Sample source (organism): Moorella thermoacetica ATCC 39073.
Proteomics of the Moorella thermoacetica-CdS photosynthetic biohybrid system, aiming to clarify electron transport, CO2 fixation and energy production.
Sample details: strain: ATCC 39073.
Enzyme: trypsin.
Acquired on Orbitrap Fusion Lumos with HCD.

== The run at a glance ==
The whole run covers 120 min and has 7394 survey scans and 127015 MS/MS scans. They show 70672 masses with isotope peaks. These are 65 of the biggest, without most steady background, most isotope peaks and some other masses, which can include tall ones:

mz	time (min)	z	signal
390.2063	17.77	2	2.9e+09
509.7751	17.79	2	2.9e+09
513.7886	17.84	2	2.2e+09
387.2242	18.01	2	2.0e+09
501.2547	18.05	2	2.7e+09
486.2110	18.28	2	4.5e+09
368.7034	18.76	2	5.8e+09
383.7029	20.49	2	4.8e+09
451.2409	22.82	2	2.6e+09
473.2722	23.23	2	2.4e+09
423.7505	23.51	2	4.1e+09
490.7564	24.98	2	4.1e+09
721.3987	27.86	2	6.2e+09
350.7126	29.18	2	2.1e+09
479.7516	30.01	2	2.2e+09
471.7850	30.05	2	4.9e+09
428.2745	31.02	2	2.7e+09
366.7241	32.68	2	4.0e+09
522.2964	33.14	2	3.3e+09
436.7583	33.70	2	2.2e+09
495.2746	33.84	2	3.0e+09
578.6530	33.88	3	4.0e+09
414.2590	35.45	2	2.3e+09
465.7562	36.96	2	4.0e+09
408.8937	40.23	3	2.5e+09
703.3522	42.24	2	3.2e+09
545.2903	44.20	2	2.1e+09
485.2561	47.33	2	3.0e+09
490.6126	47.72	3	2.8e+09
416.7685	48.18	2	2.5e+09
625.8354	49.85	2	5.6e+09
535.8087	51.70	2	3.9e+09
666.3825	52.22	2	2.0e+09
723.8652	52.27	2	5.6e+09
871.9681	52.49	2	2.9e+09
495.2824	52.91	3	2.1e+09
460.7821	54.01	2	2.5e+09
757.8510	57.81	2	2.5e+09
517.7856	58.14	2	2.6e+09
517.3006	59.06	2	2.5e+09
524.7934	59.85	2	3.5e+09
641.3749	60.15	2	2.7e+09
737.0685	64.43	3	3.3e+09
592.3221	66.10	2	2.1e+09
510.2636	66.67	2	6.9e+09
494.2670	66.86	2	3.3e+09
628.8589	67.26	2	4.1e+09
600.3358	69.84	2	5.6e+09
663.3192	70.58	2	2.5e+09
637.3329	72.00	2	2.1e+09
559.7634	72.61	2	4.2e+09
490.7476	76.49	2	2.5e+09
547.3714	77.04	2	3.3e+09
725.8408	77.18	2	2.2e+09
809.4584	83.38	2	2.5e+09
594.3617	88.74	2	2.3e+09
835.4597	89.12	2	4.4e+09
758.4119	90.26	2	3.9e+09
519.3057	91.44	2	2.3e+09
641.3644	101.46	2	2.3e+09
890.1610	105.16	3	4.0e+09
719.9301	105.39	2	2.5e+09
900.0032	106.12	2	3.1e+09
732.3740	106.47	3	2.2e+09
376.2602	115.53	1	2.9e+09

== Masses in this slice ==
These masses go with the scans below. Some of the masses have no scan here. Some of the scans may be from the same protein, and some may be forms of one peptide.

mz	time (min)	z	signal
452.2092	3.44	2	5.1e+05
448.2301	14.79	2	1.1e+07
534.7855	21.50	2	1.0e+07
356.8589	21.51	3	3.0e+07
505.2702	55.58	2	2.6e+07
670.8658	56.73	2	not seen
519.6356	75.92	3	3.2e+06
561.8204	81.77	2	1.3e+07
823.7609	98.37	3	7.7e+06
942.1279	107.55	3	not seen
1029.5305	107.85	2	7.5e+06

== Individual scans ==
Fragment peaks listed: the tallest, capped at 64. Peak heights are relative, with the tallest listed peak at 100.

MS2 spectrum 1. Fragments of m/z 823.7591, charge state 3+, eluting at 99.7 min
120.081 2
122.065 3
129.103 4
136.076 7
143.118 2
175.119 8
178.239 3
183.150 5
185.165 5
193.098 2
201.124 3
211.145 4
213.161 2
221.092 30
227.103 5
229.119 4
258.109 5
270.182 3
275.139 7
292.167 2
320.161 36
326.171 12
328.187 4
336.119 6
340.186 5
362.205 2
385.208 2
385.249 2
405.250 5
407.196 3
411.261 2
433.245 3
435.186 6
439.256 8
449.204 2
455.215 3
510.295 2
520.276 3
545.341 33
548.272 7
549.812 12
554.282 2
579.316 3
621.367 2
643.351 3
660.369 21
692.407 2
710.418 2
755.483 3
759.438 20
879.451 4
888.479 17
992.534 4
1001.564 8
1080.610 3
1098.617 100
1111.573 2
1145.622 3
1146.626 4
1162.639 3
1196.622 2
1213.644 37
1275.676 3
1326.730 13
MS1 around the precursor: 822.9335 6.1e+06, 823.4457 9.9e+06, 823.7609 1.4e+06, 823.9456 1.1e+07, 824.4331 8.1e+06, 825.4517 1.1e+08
Proposed peptide: no confident match
Part of the spectrum fits: YGVIDPLEVDGSLIR, charge 2, m/z 823.44; its peaks: y1 at 175.119, b2 at 221.092, b3 at 320.161, b4 at 433.245, y5 at 545.341, b5 at 548.272, y6 at 660.369, y7 at 759.438, y8 at 888.479, y9 at 1001.564, y10 at 1098.617, y11 at 1213.644, y12 at 1326.730

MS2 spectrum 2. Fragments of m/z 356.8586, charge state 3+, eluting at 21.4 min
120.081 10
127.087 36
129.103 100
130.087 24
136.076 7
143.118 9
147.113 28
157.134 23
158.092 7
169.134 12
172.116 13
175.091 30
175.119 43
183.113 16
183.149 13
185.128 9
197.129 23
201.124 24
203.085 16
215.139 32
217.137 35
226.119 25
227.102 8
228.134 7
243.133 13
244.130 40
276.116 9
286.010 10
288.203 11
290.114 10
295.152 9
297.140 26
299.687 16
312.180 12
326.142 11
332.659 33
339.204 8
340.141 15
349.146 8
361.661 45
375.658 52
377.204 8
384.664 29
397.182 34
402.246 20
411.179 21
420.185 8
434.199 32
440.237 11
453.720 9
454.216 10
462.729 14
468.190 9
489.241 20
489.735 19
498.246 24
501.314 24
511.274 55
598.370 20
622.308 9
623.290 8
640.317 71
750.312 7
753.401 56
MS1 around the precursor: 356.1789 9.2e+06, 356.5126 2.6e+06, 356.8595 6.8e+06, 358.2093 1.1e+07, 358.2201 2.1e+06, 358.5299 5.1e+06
Proposed peptide: IAMLEAQHR
Probability: 99%
From: Late competence development protein ComFB (Moth_0071, Q2RMC9)
Peak assignments:
120.081 10 n/a
127.087 36 n/a
129.103 100 n/a
130.087 24 n/a
136.076 7 n/a
143.118 9 n/a
147.113 28 n/a
157.134 23 a2
158.092 7 y1-17
169.134 12 n/a
172.116 13 n/a
175.091 30 n/a
175.119 43 y1
183.113 16 n/a
183.149 13 n/a
185.128 9 b2
197.129 23 n/a
201.124 24 n/a
203.085 16 n/a
215.139 32 n/a
217.137 35 n/a
226.119 25 n/a
227.102 8 n/a
228.134 7 n/a
243.133 13 n/a
244.130 40 n/a
276.116 9 n/a
286.010 10 n/a
288.203 11 n/a
290.114 10 n/a
295.152 9 y2-17
297.140 26 n/a
299.687 16 n/a
312.180 12 y2
326.142 11 n/a
332.659 33 n/a
339.204 8 n/a
340.141 15 n/a
349.146 8 n/a
361.661 45 n/a
375.658 52 n/a
377.204 8 y6(2+)
384.664 29 n/a
397.182 34 n/a
402.246 20 n/a
411.179 21 n/a
420.185 8 n/a
434.199 32 n/a
440.237 11 y3
453.720 9 n/a
454.216 10 n/a
462.729 14 n/a
468.190 9 n/a
489.241 20 n/a
489.735 19 n/a
498.246 24 n/a
501.314 24 n/a
511.274 55 y4
598.370 20 n/a
622.308 9 y5-18
623.290 8 y5-17
640.317 71 y5
750.312 7 n/a
753.401 56 y6

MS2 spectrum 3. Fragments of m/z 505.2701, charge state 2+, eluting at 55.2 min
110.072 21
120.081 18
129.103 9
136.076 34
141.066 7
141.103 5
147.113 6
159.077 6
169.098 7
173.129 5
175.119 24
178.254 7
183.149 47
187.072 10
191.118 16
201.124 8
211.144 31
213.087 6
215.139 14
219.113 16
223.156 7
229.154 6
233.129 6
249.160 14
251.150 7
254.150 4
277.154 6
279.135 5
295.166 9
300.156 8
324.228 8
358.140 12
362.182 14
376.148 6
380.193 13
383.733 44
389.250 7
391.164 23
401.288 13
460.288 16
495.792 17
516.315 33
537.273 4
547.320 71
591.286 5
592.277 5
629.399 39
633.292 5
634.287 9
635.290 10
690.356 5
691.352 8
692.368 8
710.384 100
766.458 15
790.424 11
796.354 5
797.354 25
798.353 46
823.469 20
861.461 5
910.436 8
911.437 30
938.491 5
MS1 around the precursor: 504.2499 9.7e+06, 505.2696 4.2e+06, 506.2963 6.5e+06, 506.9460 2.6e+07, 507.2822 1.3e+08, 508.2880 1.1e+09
Proposed peptide: ADIYSALTR
Probability: 99%
From: Late competence development protein ComFB (Moth_0071, Q2RMC9)
Peak assignments:
110.072 21 n/a
120.081 18 n/a
129.103 9 n/a
136.076 34 imm. Y
141.066 7 n/a
141.103 5 n/a
147.113 6 n/a
159.077 6 a2
169.098 7 n/a
173.129 5 n/a
175.119 24 y1
178.254 7 n/a
183.149 47 n/a
187.072 10 b2
191.118 16 n/a
201.124 8 n/a
211.144 31 n/a
213.087 6 n/a
215.139 14 n/a
219.113 16 n/a
223.156 7 n/a
229.154 6 n/a
233.129 6 n/a
249.160 14 n/a
251.150 7 n/a
254.150 4 n/a
277.154 6 n/a
279.135 5 n/a
295.166 9 n/a
300.156 8 b3
324.228 8 n/a
358.140 12 n/a
362.182 14 n/a
376.148 6 n/a
380.193 13 n/a
383.733 44 n/a
389.250 7 y3
391.164 23 n/a
401.288 13 n/a
460.288 16 y4
495.792 17 n/a
516.315 33 n/a
537.273 4 n/a
547.320 71 y5
591.286 5 n/a
592.277 5 n/a
629.399 39 n/a
633.292 5 n/a
634.287 9 n/a
635.290 10 n/a
690.356 5 n/a
691.352 8 n/a
692.368 8 y6-18
710.384 100 y6
766.458 15 n/a
790.424 11 n/a
796.354 5 n/a
797.354 25 n/a
798.353 46 n/a
823.469 20 y7
861.461 5 n/a
910.436 8 n/a
911.437 30 n/a
938.491 5 y8
Further peaks fit a co-eluting peptide: ELHIDILR, charge 2, m/z 504.80; its peaks: b3 at 380.193, y3 at 401.288, y4 at 516.315, y5 at 629.399, y6 at 766.458

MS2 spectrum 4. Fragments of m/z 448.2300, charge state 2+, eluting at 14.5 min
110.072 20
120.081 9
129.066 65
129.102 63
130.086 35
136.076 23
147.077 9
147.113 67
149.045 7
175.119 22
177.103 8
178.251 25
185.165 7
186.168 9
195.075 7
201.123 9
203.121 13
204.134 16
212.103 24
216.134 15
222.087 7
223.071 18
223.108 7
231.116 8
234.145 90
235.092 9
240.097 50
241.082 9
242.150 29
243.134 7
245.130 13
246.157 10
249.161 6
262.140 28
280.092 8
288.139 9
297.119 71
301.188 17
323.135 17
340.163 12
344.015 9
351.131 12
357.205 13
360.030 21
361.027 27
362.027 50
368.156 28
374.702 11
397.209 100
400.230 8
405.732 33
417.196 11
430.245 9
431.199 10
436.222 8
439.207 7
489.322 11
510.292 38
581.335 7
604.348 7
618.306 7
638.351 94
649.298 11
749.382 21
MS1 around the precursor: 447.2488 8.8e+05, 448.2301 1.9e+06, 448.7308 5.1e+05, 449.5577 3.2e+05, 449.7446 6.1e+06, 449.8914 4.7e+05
Proposed peptide: EQGAIYSK
Probability: 99%
From: Late competence development protein ComFB (Moth_0071, Q2RMC9)
Peak assignments:
110.072 20 n/a
120.081 9 n/a
129.066 65 int GA
129.102 63 y1-18
130.086 35 y1-17
136.076 23 imm. Y
147.077 9 n/a
147.113 67 y1
149.045 7 n/a
175.119 22 n/a
177.103 8 n/a
178.251 25 n/a
185.165 7 n/a
186.168 9 n/a
195.075 7 n/a
201.123 9 n/a
203.121 13 n/a
204.134 16 n/a
212.103 24 n/a
216.134 15 y2-18
222.087 7 n/a
223.071 18 n/a
223.108 7 n/a
231.116 8 n/a
234.145 90 y2
235.092 9 n/a
240.097 50 b2-18
241.082 9 b2-17
242.150 29 int GAI
243.134 7 n/a
245.130 13 n/a
246.157 10 n/a
249.161 6 n/a
262.140 28 n/a
280.092 8 n/a
288.139 9 n/a
297.119 71 b3-18
301.188 17 n/a
323.135 17 n/a
340.163 12 n/a
344.015 9 n/a
351.131 12 n/a
357.205 13 n/a
360.030 21 n/a
361.027 27 n/a
362.027 50 n/a
368.156 28 b4-18
374.702 11 y7-18(2+)
397.209 100 y3
400.230 8 n/a
405.732 33 n/a
417.196 11 n/a
430.245 9 n/a
431.199 10 n/a
436.222 8 n/a
439.207 7 n/a
489.322 11 n/a
510.292 38 y4
581.335 7 y5
604.348 7 n/a
618.306 7 n/a
638.351 94 y6
649.298 11 n/a
749.382 21 y7-17

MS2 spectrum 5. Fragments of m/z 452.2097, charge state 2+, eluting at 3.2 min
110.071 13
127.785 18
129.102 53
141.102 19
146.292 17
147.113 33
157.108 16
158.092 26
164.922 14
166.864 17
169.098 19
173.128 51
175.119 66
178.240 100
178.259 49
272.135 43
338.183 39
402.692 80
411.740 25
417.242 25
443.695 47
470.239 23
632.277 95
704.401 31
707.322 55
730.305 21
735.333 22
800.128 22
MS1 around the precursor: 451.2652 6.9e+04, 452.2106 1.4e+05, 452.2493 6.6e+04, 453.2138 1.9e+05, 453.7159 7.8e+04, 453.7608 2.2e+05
Proposed peptide: RDPEAC[+57.0215]R
Probability: 70%
From: Late competence development protein ComFB (Moth_0071, Q2RMC9), if the peptide is right
Peak assignments:
110.071 13 n/a
127.785 18 n/a
129.102 53 n/a
141.102 19 n/a
146.292 17 n/a
147.113 33 n/a
157.108 16 y1-18
158.092 26 y1-17
164.922 14 n/a
166.864 17 n/a
169.098 19 n/a
173.128 51 n/a
175.119 66 y1
178.240 100 n/a
178.259 49 n/a
272.135 43 b2
338.183 39 n/a
402.692 80 n/a
411.740 25 n/a
417.242 25 n/a
443.695 47 precursor-17(2+)
470.239 23 n/a
632.277 95 y5
704.401 31 n/a
707.322 55 n/a
730.305 21 n/a
735.333 22 n/a
800.128 22 n/a

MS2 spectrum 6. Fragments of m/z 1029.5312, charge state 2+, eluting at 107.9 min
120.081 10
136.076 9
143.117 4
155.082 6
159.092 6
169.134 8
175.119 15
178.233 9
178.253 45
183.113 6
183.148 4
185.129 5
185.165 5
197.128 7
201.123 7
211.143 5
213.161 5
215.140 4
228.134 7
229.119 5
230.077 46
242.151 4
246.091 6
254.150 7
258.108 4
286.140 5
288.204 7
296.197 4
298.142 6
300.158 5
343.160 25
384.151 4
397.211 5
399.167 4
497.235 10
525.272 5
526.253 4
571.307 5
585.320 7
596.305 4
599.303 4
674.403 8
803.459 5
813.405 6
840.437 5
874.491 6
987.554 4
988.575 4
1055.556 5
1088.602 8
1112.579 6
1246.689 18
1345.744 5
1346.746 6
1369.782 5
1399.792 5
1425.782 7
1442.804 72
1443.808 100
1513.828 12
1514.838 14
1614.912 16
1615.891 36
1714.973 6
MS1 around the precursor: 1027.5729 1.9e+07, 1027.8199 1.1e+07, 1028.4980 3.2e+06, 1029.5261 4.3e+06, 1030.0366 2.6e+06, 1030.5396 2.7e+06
Proposed peptide: none found
Part of the spectrum fits: DNLVTAPVGTTLAEAMAILR, charge 2, m/z 1028.56; its peaks: y1 at 175.119, b2 at 230.077, y2 at 288.204, b3 at 343.160, y6 at 674.403, y12 at 1246.689, y13 at 1345.744, y14 at 1442.804

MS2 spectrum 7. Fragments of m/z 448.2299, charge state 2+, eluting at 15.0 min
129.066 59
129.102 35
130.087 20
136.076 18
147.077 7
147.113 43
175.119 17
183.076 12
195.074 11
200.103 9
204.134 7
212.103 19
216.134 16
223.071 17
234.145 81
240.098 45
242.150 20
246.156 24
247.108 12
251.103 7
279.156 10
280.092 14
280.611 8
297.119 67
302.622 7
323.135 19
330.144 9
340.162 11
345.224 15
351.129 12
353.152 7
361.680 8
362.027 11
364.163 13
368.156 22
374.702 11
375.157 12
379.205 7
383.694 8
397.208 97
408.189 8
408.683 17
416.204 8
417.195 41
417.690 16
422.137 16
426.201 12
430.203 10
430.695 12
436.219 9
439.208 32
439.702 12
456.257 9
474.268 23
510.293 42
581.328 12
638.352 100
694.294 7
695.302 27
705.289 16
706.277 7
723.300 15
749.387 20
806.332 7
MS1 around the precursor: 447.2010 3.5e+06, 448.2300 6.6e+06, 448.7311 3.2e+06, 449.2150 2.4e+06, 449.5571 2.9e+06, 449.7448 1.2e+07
Same precursor as scan 4 and at about the same time. Shared peaks include scan 4's y1, y2, y3, y4, y5 and y6.
Proposed peptide: EQGAIYSK
Probability: 99%
From: Late competence development protein ComFB (Moth_0071, Q2RMC9)
Peak assignments:
129.066 59 int GA
129.102 35 y1-18
130.087 20 y1-17
136.076 18 imm. Y
147.077 7 n/a
147.113 43 y1
175.119 17 n/a
183.076 12 n/a
195.074 11 n/a
200.103 9 n/a
204.134 7 n/a
212.103 19 n/a
216.134 16 y2-18
223.071 17 n/a
234.145 81 y2
240.098 45 b2-18
242.150 20 int GAI
246.156 24 n/a
247.108 12 n/a
251.103 7 int YS
279.156 10 n/a
280.092 14 n/a
280.611 8 n/a
297.119 67 b3-18
302.622 7 n/a
323.135 19 n/a
330.144 9 n/a
340.162 11 n/a
345.224 15 n/a
351.129 12 n/a
353.152 7 n/a
361.680 8 n/a
362.027 11 n/a
364.163 13 n/a
368.156 22 b4-18
374.702 11 y7-18(2+)
375.157 12 n/a
379.205 7 n/a
383.694 8 n/a
397.208 97 y3
408.189 8 n/a
408.683 17 n/a
416.204 8 n/a
417.195 41 n/a
417.690 16 n/a
422.137 16 n/a
426.201 12 n/a
430.203 10 n/a
430.695 12 n/a
436.219 9 n/a
439.208 32 n/a
439.702 12 n/a
456.257 9 n/a
474.268 23 n/a
510.293 42 y4
581.328 12 y5
638.352 100 y6
694.294 7 n/a
695.302 27 n/a
705.289 16 n/a
706.277 7 n/a
723.300 15 n/a
749.387 20 y7-17
806.332 7 n/a

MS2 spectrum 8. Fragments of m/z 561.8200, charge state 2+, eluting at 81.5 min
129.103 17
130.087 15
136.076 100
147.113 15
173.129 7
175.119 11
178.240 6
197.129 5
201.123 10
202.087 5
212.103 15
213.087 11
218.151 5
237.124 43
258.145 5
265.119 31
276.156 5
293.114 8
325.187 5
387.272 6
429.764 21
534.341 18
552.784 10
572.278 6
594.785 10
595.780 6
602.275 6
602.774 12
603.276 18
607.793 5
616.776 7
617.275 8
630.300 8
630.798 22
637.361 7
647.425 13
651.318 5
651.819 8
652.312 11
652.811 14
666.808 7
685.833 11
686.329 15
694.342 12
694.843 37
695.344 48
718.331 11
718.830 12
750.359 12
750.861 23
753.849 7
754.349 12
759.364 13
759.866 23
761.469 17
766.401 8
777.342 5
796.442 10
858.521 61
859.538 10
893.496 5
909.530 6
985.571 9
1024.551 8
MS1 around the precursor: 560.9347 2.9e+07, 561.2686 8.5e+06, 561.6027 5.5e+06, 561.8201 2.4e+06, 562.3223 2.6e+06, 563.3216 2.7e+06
Proposed peptide: TYPNIFVIR
Probability: 99%
From: Protein Veg (Moth_0057, Q2RME3)
Peak assignments:
129.103 17 n/a
130.087 15 n/a
136.076 100 imm. Y
147.113 15 n/a
173.129 7 n/a
175.119 11 y1
178.240 6 n/a
197.129 5 n/a
201.123 10 n/a
202.087 5 n/a
212.103 15 n/a
213.087 11 n/a
218.151 5 n/a
237.124 43 a2
258.145 5 n/a
265.119 31 b2
276.156 5 n/a
293.114 8 n/a
325.187 5 int PNI
387.272 6 y3
429.764 21 y7(2+)
534.341 18 y4
552.784 10 n/a
572.278 6 b5-17
594.785 10 n/a
595.780 6 n/a
602.275 6 n/a
602.774 12 n/a
603.276 18 n/a
607.793 5 n/a
616.776 7 n/a
617.275 8 n/a
630.300 8 n/a
630.798 22 n/a
637.361 7 n/a
647.425 13 y5
651.318 5 n/a
651.819 8 n/a
652.312 11 n/a
652.811 14 n/a
666.808 7 n/a
685.833 11 n/a
686.329 15 n/a
694.342 12 n/a
694.843 37 n/a
695.344 48 n/a
718.331 11 n/a
718.830 12 n/a
750.359 12 n/a
750.861 23 n/a
753.849 7 n/a
754.349 12 n/a
759.364 13 n/a
759.866 23 n/a
761.469 17 y6
766.401 8 n/a
777.342 5 n/a
796.442 10 n/a
858.521 61 y7
859.538 10 n/a
893.496 5 n/a
909.530 6 n/a
985.571 9 n/a
1024.551 8 n/a

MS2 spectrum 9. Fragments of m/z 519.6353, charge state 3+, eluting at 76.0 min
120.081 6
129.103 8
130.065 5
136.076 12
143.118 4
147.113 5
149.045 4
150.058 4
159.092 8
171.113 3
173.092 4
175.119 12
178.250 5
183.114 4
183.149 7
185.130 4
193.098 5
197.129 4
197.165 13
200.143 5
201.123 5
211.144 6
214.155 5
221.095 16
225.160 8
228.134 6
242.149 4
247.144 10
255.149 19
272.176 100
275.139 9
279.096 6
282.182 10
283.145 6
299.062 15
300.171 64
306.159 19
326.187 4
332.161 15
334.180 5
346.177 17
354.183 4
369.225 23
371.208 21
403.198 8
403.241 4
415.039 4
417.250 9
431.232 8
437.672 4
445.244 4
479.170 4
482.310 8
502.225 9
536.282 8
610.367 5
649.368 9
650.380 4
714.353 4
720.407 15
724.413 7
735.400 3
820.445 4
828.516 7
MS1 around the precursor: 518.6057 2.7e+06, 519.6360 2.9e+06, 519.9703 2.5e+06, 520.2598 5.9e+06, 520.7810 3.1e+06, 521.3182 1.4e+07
Proposed peptide: HDIVALALNQLPPR
Probability: 99%
From: Late competence development protein ComFB (Moth_0071, Q2RMC9)
Peak assignments:
120.081 6 n/a
129.103 8 n/a
130.065 5 n/a
136.076 12 n/a
143.118 4 n/a
147.113 5 n/a
149.045 4 n/a
150.058 4 n/a
159.092 8 n/a
171.113 3 n/a
173.092 4 n/a
175.119 12 y1
178.250 5 n/a
183.114 4 n/a
183.149 7 n/a
185.130 4 n/a
193.098 5 n/a
197.129 4 n/a
197.165 13 n/a
200.143 5 n/a
201.123 5 n/a
211.144 6 n/a
214.155 5 n/a
221.095 16 n/a
225.160 8 n/a
228.134 6 n/a
242.149 4 n/a
247.144 10 n/a
255.149 19 y2-17
272.176 100 y2
275.139 9 n/a
279.096 6 n/a
282.182 10 n/a
283.145 6 n/a
299.062 15 n/a
300.171 64 n/a
306.159 19 n/a
326.187 4 n/a
332.161 15 n/a
334.180 5 n/a
346.177 17 n/a
354.183 4 n/a
369.225 23 y3
371.208 21 n/a
403.198 8 n/a
403.241 4 n/a
415.039 4 n/a
417.250 9 b8(2+)
431.232 8 n/a
437.672 4 n/a
445.244 4 n/a
479.170 4 n/a
482.310 8 y4
502.225 9 n/a
536.282 8 b5
610.367 5 y5
649.368 9 b6
650.380 4 n/a
714.353 4 n/a
720.407 15 b7
724.413 7 y6
735.400 3 n/a
820.445 4 n/a
828.516 7 n/a

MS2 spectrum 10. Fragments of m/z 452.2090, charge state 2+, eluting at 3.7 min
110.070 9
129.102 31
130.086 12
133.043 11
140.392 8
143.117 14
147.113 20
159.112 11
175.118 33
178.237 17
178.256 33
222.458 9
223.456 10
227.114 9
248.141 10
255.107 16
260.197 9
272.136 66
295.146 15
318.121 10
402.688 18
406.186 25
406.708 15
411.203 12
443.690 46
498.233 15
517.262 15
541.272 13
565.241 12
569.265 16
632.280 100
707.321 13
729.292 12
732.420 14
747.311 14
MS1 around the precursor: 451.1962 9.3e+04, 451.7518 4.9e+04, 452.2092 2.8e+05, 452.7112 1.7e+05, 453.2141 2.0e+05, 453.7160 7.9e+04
Proposed peptide: RDPEAC[+57.0215]R
Probability: 99%
From: Late competence development protein ComFB (Moth_0071, Q2RMC9)
Peak assignments:
110.070 9 n/a
129.102 31 n/a
130.086 12 n/a
133.043 11 imm. C(cam)
140.392 8 n/a
143.117 14 n/a
147.113 20 n/a
159.112 11 n/a
175.118 33 y1
178.237 17 n/a
178.256 33 n/a
222.458 9 n/a
223.456 10 n/a
227.114 9 n/a
248.141 10 n/a
255.107 16 b2-17
260.197 9 n/a
272.136 66 b2
295.146 15 n/a
318.121 10 y2-17
402.688 18 n/a
406.186 25 y3
406.708 15 n/a
411.203 12 n/a
443.690 46 precursor-17(2+)
498.233 15 b4
517.262 15 n/a
541.272 13 a5
565.241 12 n/a
569.265 16 b5
632.280 100 y5
707.321 13 n/a
729.292 12 b6
732.420 14 n/a
747.311 14 y6

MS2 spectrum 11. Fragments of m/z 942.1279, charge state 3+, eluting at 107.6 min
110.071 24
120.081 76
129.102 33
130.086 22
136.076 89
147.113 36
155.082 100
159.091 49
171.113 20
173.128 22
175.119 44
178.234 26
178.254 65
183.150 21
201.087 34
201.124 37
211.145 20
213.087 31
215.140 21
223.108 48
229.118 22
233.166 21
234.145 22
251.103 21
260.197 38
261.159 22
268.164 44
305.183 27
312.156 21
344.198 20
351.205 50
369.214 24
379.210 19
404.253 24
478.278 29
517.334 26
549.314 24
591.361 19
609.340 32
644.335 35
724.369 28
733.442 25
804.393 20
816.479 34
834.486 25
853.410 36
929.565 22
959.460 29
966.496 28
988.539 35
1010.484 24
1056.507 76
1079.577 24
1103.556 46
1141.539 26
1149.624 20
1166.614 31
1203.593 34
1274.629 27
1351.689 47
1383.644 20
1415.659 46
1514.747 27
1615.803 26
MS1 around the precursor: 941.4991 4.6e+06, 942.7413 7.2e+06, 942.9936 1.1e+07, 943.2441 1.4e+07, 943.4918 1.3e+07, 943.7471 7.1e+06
Proposed peptide: ISFSYTDVLTNTVELMVEGDYGDKK
Probability: 60%
From: Protein Veg (Moth_0057, Q2RME3), if the peptide is right
Peak assignments:
110.071 24 n/a
120.081 76 imm. F
129.102 33 y1-18
130.086 22 y1-17
136.076 89 imm. Y
147.113 36 y1
155.082 100 n/a
159.091 49 n/a
171.113 20 n/a
173.128 22 a2
175.119 44 n/a
178.234 26 n/a
178.254 65 n/a
183.150 21 n/a
201.087 34 n/a
201.124 37 b2
211.145 20 n/a
213.087 31 n/a
215.140 21 n/a
223.108 48 n/a
229.118 22 n/a
233.166 21 n/a
234.145 22 n/a
251.103 21 n/a
260.197 38 n/a
261.159 22 n/a
268.164 44 n/a
305.183 27 n/a
312.156 21 n/a
344.198 20 n/a
351.205 50 n/a
369.214 24 n/a
379.210 19 n/a
404.253 24 n/a
478.278 29 n/a
517.334 26 n/a
549.314 24 n/a
591.361 19 n/a
609.340 32 n/a
644.335 35 n/a
724.369 28 n/a
733.442 25 n/a
804.393 20 n/a
816.479 34 n/a
834.486 25 n/a
853.410 36 n/a
929.565 22 n/a
959.460 29 n/a
966.496 28 n/a
988.539 35 n/a
1010.484 24 y9
1056.507 76 n/a
1079.577 24 n/a
1103.556 46 n/a
1141.539 26 y10
1149.624 20 n/a
1166.614 31 n/a
1203.593 34 n/a
1274.629 27 n/a
1351.689 47 n/a
1383.644 20 y12
1415.659 46 n/a
1514.747 27 n/a
1615.803 26 n/a

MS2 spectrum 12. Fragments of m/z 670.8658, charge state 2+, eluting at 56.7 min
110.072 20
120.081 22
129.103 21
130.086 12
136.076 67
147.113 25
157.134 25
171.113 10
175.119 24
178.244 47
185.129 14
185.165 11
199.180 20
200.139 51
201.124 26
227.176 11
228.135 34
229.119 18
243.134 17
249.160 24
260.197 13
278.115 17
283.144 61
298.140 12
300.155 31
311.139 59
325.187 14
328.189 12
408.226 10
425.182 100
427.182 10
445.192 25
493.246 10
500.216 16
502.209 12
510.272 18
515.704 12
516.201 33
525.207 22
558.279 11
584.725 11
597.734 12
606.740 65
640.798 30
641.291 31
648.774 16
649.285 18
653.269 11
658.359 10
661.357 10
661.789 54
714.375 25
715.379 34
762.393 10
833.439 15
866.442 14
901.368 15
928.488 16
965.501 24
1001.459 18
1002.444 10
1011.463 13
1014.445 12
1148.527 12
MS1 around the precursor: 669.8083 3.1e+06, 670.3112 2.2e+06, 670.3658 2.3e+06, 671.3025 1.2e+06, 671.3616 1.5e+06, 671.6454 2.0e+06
Proposed peptide: unassigned

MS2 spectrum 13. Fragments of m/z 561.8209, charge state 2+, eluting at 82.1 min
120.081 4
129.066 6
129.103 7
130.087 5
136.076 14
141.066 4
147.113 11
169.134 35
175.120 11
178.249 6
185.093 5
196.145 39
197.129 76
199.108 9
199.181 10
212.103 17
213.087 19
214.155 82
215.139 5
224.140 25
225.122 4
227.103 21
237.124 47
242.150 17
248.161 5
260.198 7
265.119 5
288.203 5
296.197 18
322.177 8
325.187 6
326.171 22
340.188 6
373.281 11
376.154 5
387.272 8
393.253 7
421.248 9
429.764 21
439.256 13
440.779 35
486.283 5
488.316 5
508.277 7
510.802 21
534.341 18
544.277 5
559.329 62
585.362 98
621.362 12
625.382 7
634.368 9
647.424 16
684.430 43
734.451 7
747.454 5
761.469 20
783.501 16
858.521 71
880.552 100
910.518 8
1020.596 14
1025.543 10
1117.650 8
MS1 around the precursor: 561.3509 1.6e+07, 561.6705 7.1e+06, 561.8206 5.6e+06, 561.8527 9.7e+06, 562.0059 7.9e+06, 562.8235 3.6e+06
Same precursor as scan 8. Shared peaks include scan 8's b2, y1, y3, y4, y5, y6, y7 and y7(2+).
Proposed peptide: TYPNIFVIR
Probability: 99%
From: Protein Veg (Moth_0057, Q2RME3)
Peak assignments:
120.081 4 imm. F
129.066 6 n/a
129.103 7 n/a
130.087 5 n/a
136.076 14 imm. Y
141.066 4 n/a
147.113 11 n/a
169.134 35 n/a
175.120 11 y1
178.249 6 n/a
185.093 5 n/a
196.145 39 n/a
197.129 76 n/a
199.108 9 n/a
199.181 10 n/a
212.103 17 n/a
213.087 19 n/a
214.155 82 n/a
215.139 5 n/a
224.140 25 n/a
225.122 4 n/a
227.103 21 n/a
237.124 47 a2
242.150 17 n/a
248.161 5 n/a
260.198 7 n/a
265.119 5 b2
288.203 5 y2
296.197 18 n/a
322.177 8 n/a
325.187 6 int PNI
326.171 22 n/a
340.188 6 n/a
373.281 11 n/a
376.154 5 n/a
387.272 8 y3
393.253 7 n/a
421.248 9 y7-17(2+)
429.764 21 y7(2+)
439.256 13 n/a
440.779 35 n/a
486.283 5 n/a
488.316 5 n/a
508.277 7 n/a
510.802 21 n/a
534.341 18 y4
544.277 5 n/a
559.329 62 n/a
585.362 98 n/a
621.362 12 n/a
625.382 7 n/a
634.368 9 n/a
647.424 16 y5
684.430 43 n/a
734.451 7 n/a
747.454 5 n/a
761.469 20 y6
783.501 16 n/a
858.521 71 y7
880.552 100 n/a
910.518 8 n/a
1020.596 14 n/a
1025.543 10 n/a
1117.650 8 n/a
Further peaks fit a co-eluting peptide: QLPVVPDILK, charge 2, m/z 561.35; its peaks: y1 at 147.113, b2 at 242.150, y2 at 260.198, y3 at 373.281, y5 at 585.362, y6 at 684.430, y7 at 783.501, y8 at 880.552

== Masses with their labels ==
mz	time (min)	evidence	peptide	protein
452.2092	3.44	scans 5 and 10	RDPEAC[+57.0215]R	Late competence development protein ComFB (Q2RMC9)
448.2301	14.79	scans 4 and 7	EQGAIYSK	Late competence development protein ComFB (Q2RMC9)
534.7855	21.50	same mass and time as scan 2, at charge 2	IAMLEAQHR	Late competence development protein ComFB (Q2RMC9)
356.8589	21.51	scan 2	IAMLEAQHR	Late competence development protein ComFB (Q2RMC9)
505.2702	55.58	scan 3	ADIYSALTR	Late competence development protein ComFB (Q2RMC9)
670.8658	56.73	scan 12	unlabelled	-
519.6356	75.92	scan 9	HDIVALALNQLPPR	Late competence development protein ComFB (Q2RMC9)
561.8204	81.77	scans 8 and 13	TYPNIFVIR	Protein Veg (Q2RME3)
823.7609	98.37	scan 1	unlabelled	-
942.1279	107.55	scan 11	ISFSYTDVLTNTVELMVEGDYGDKK (uncertain)	Protein Veg (Q2RME3), if the peptide is right
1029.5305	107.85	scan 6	unlabelled	-

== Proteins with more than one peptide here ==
- Scans 2, 3, 4, 7, 9 and 10: 5 peptides of Late competence development protein ComFB (Moth_0071, Q2RMC9). These scans cover residues 25-31, 37-50 and 55-80 of its 97 residues. Scan 5 may belong here too.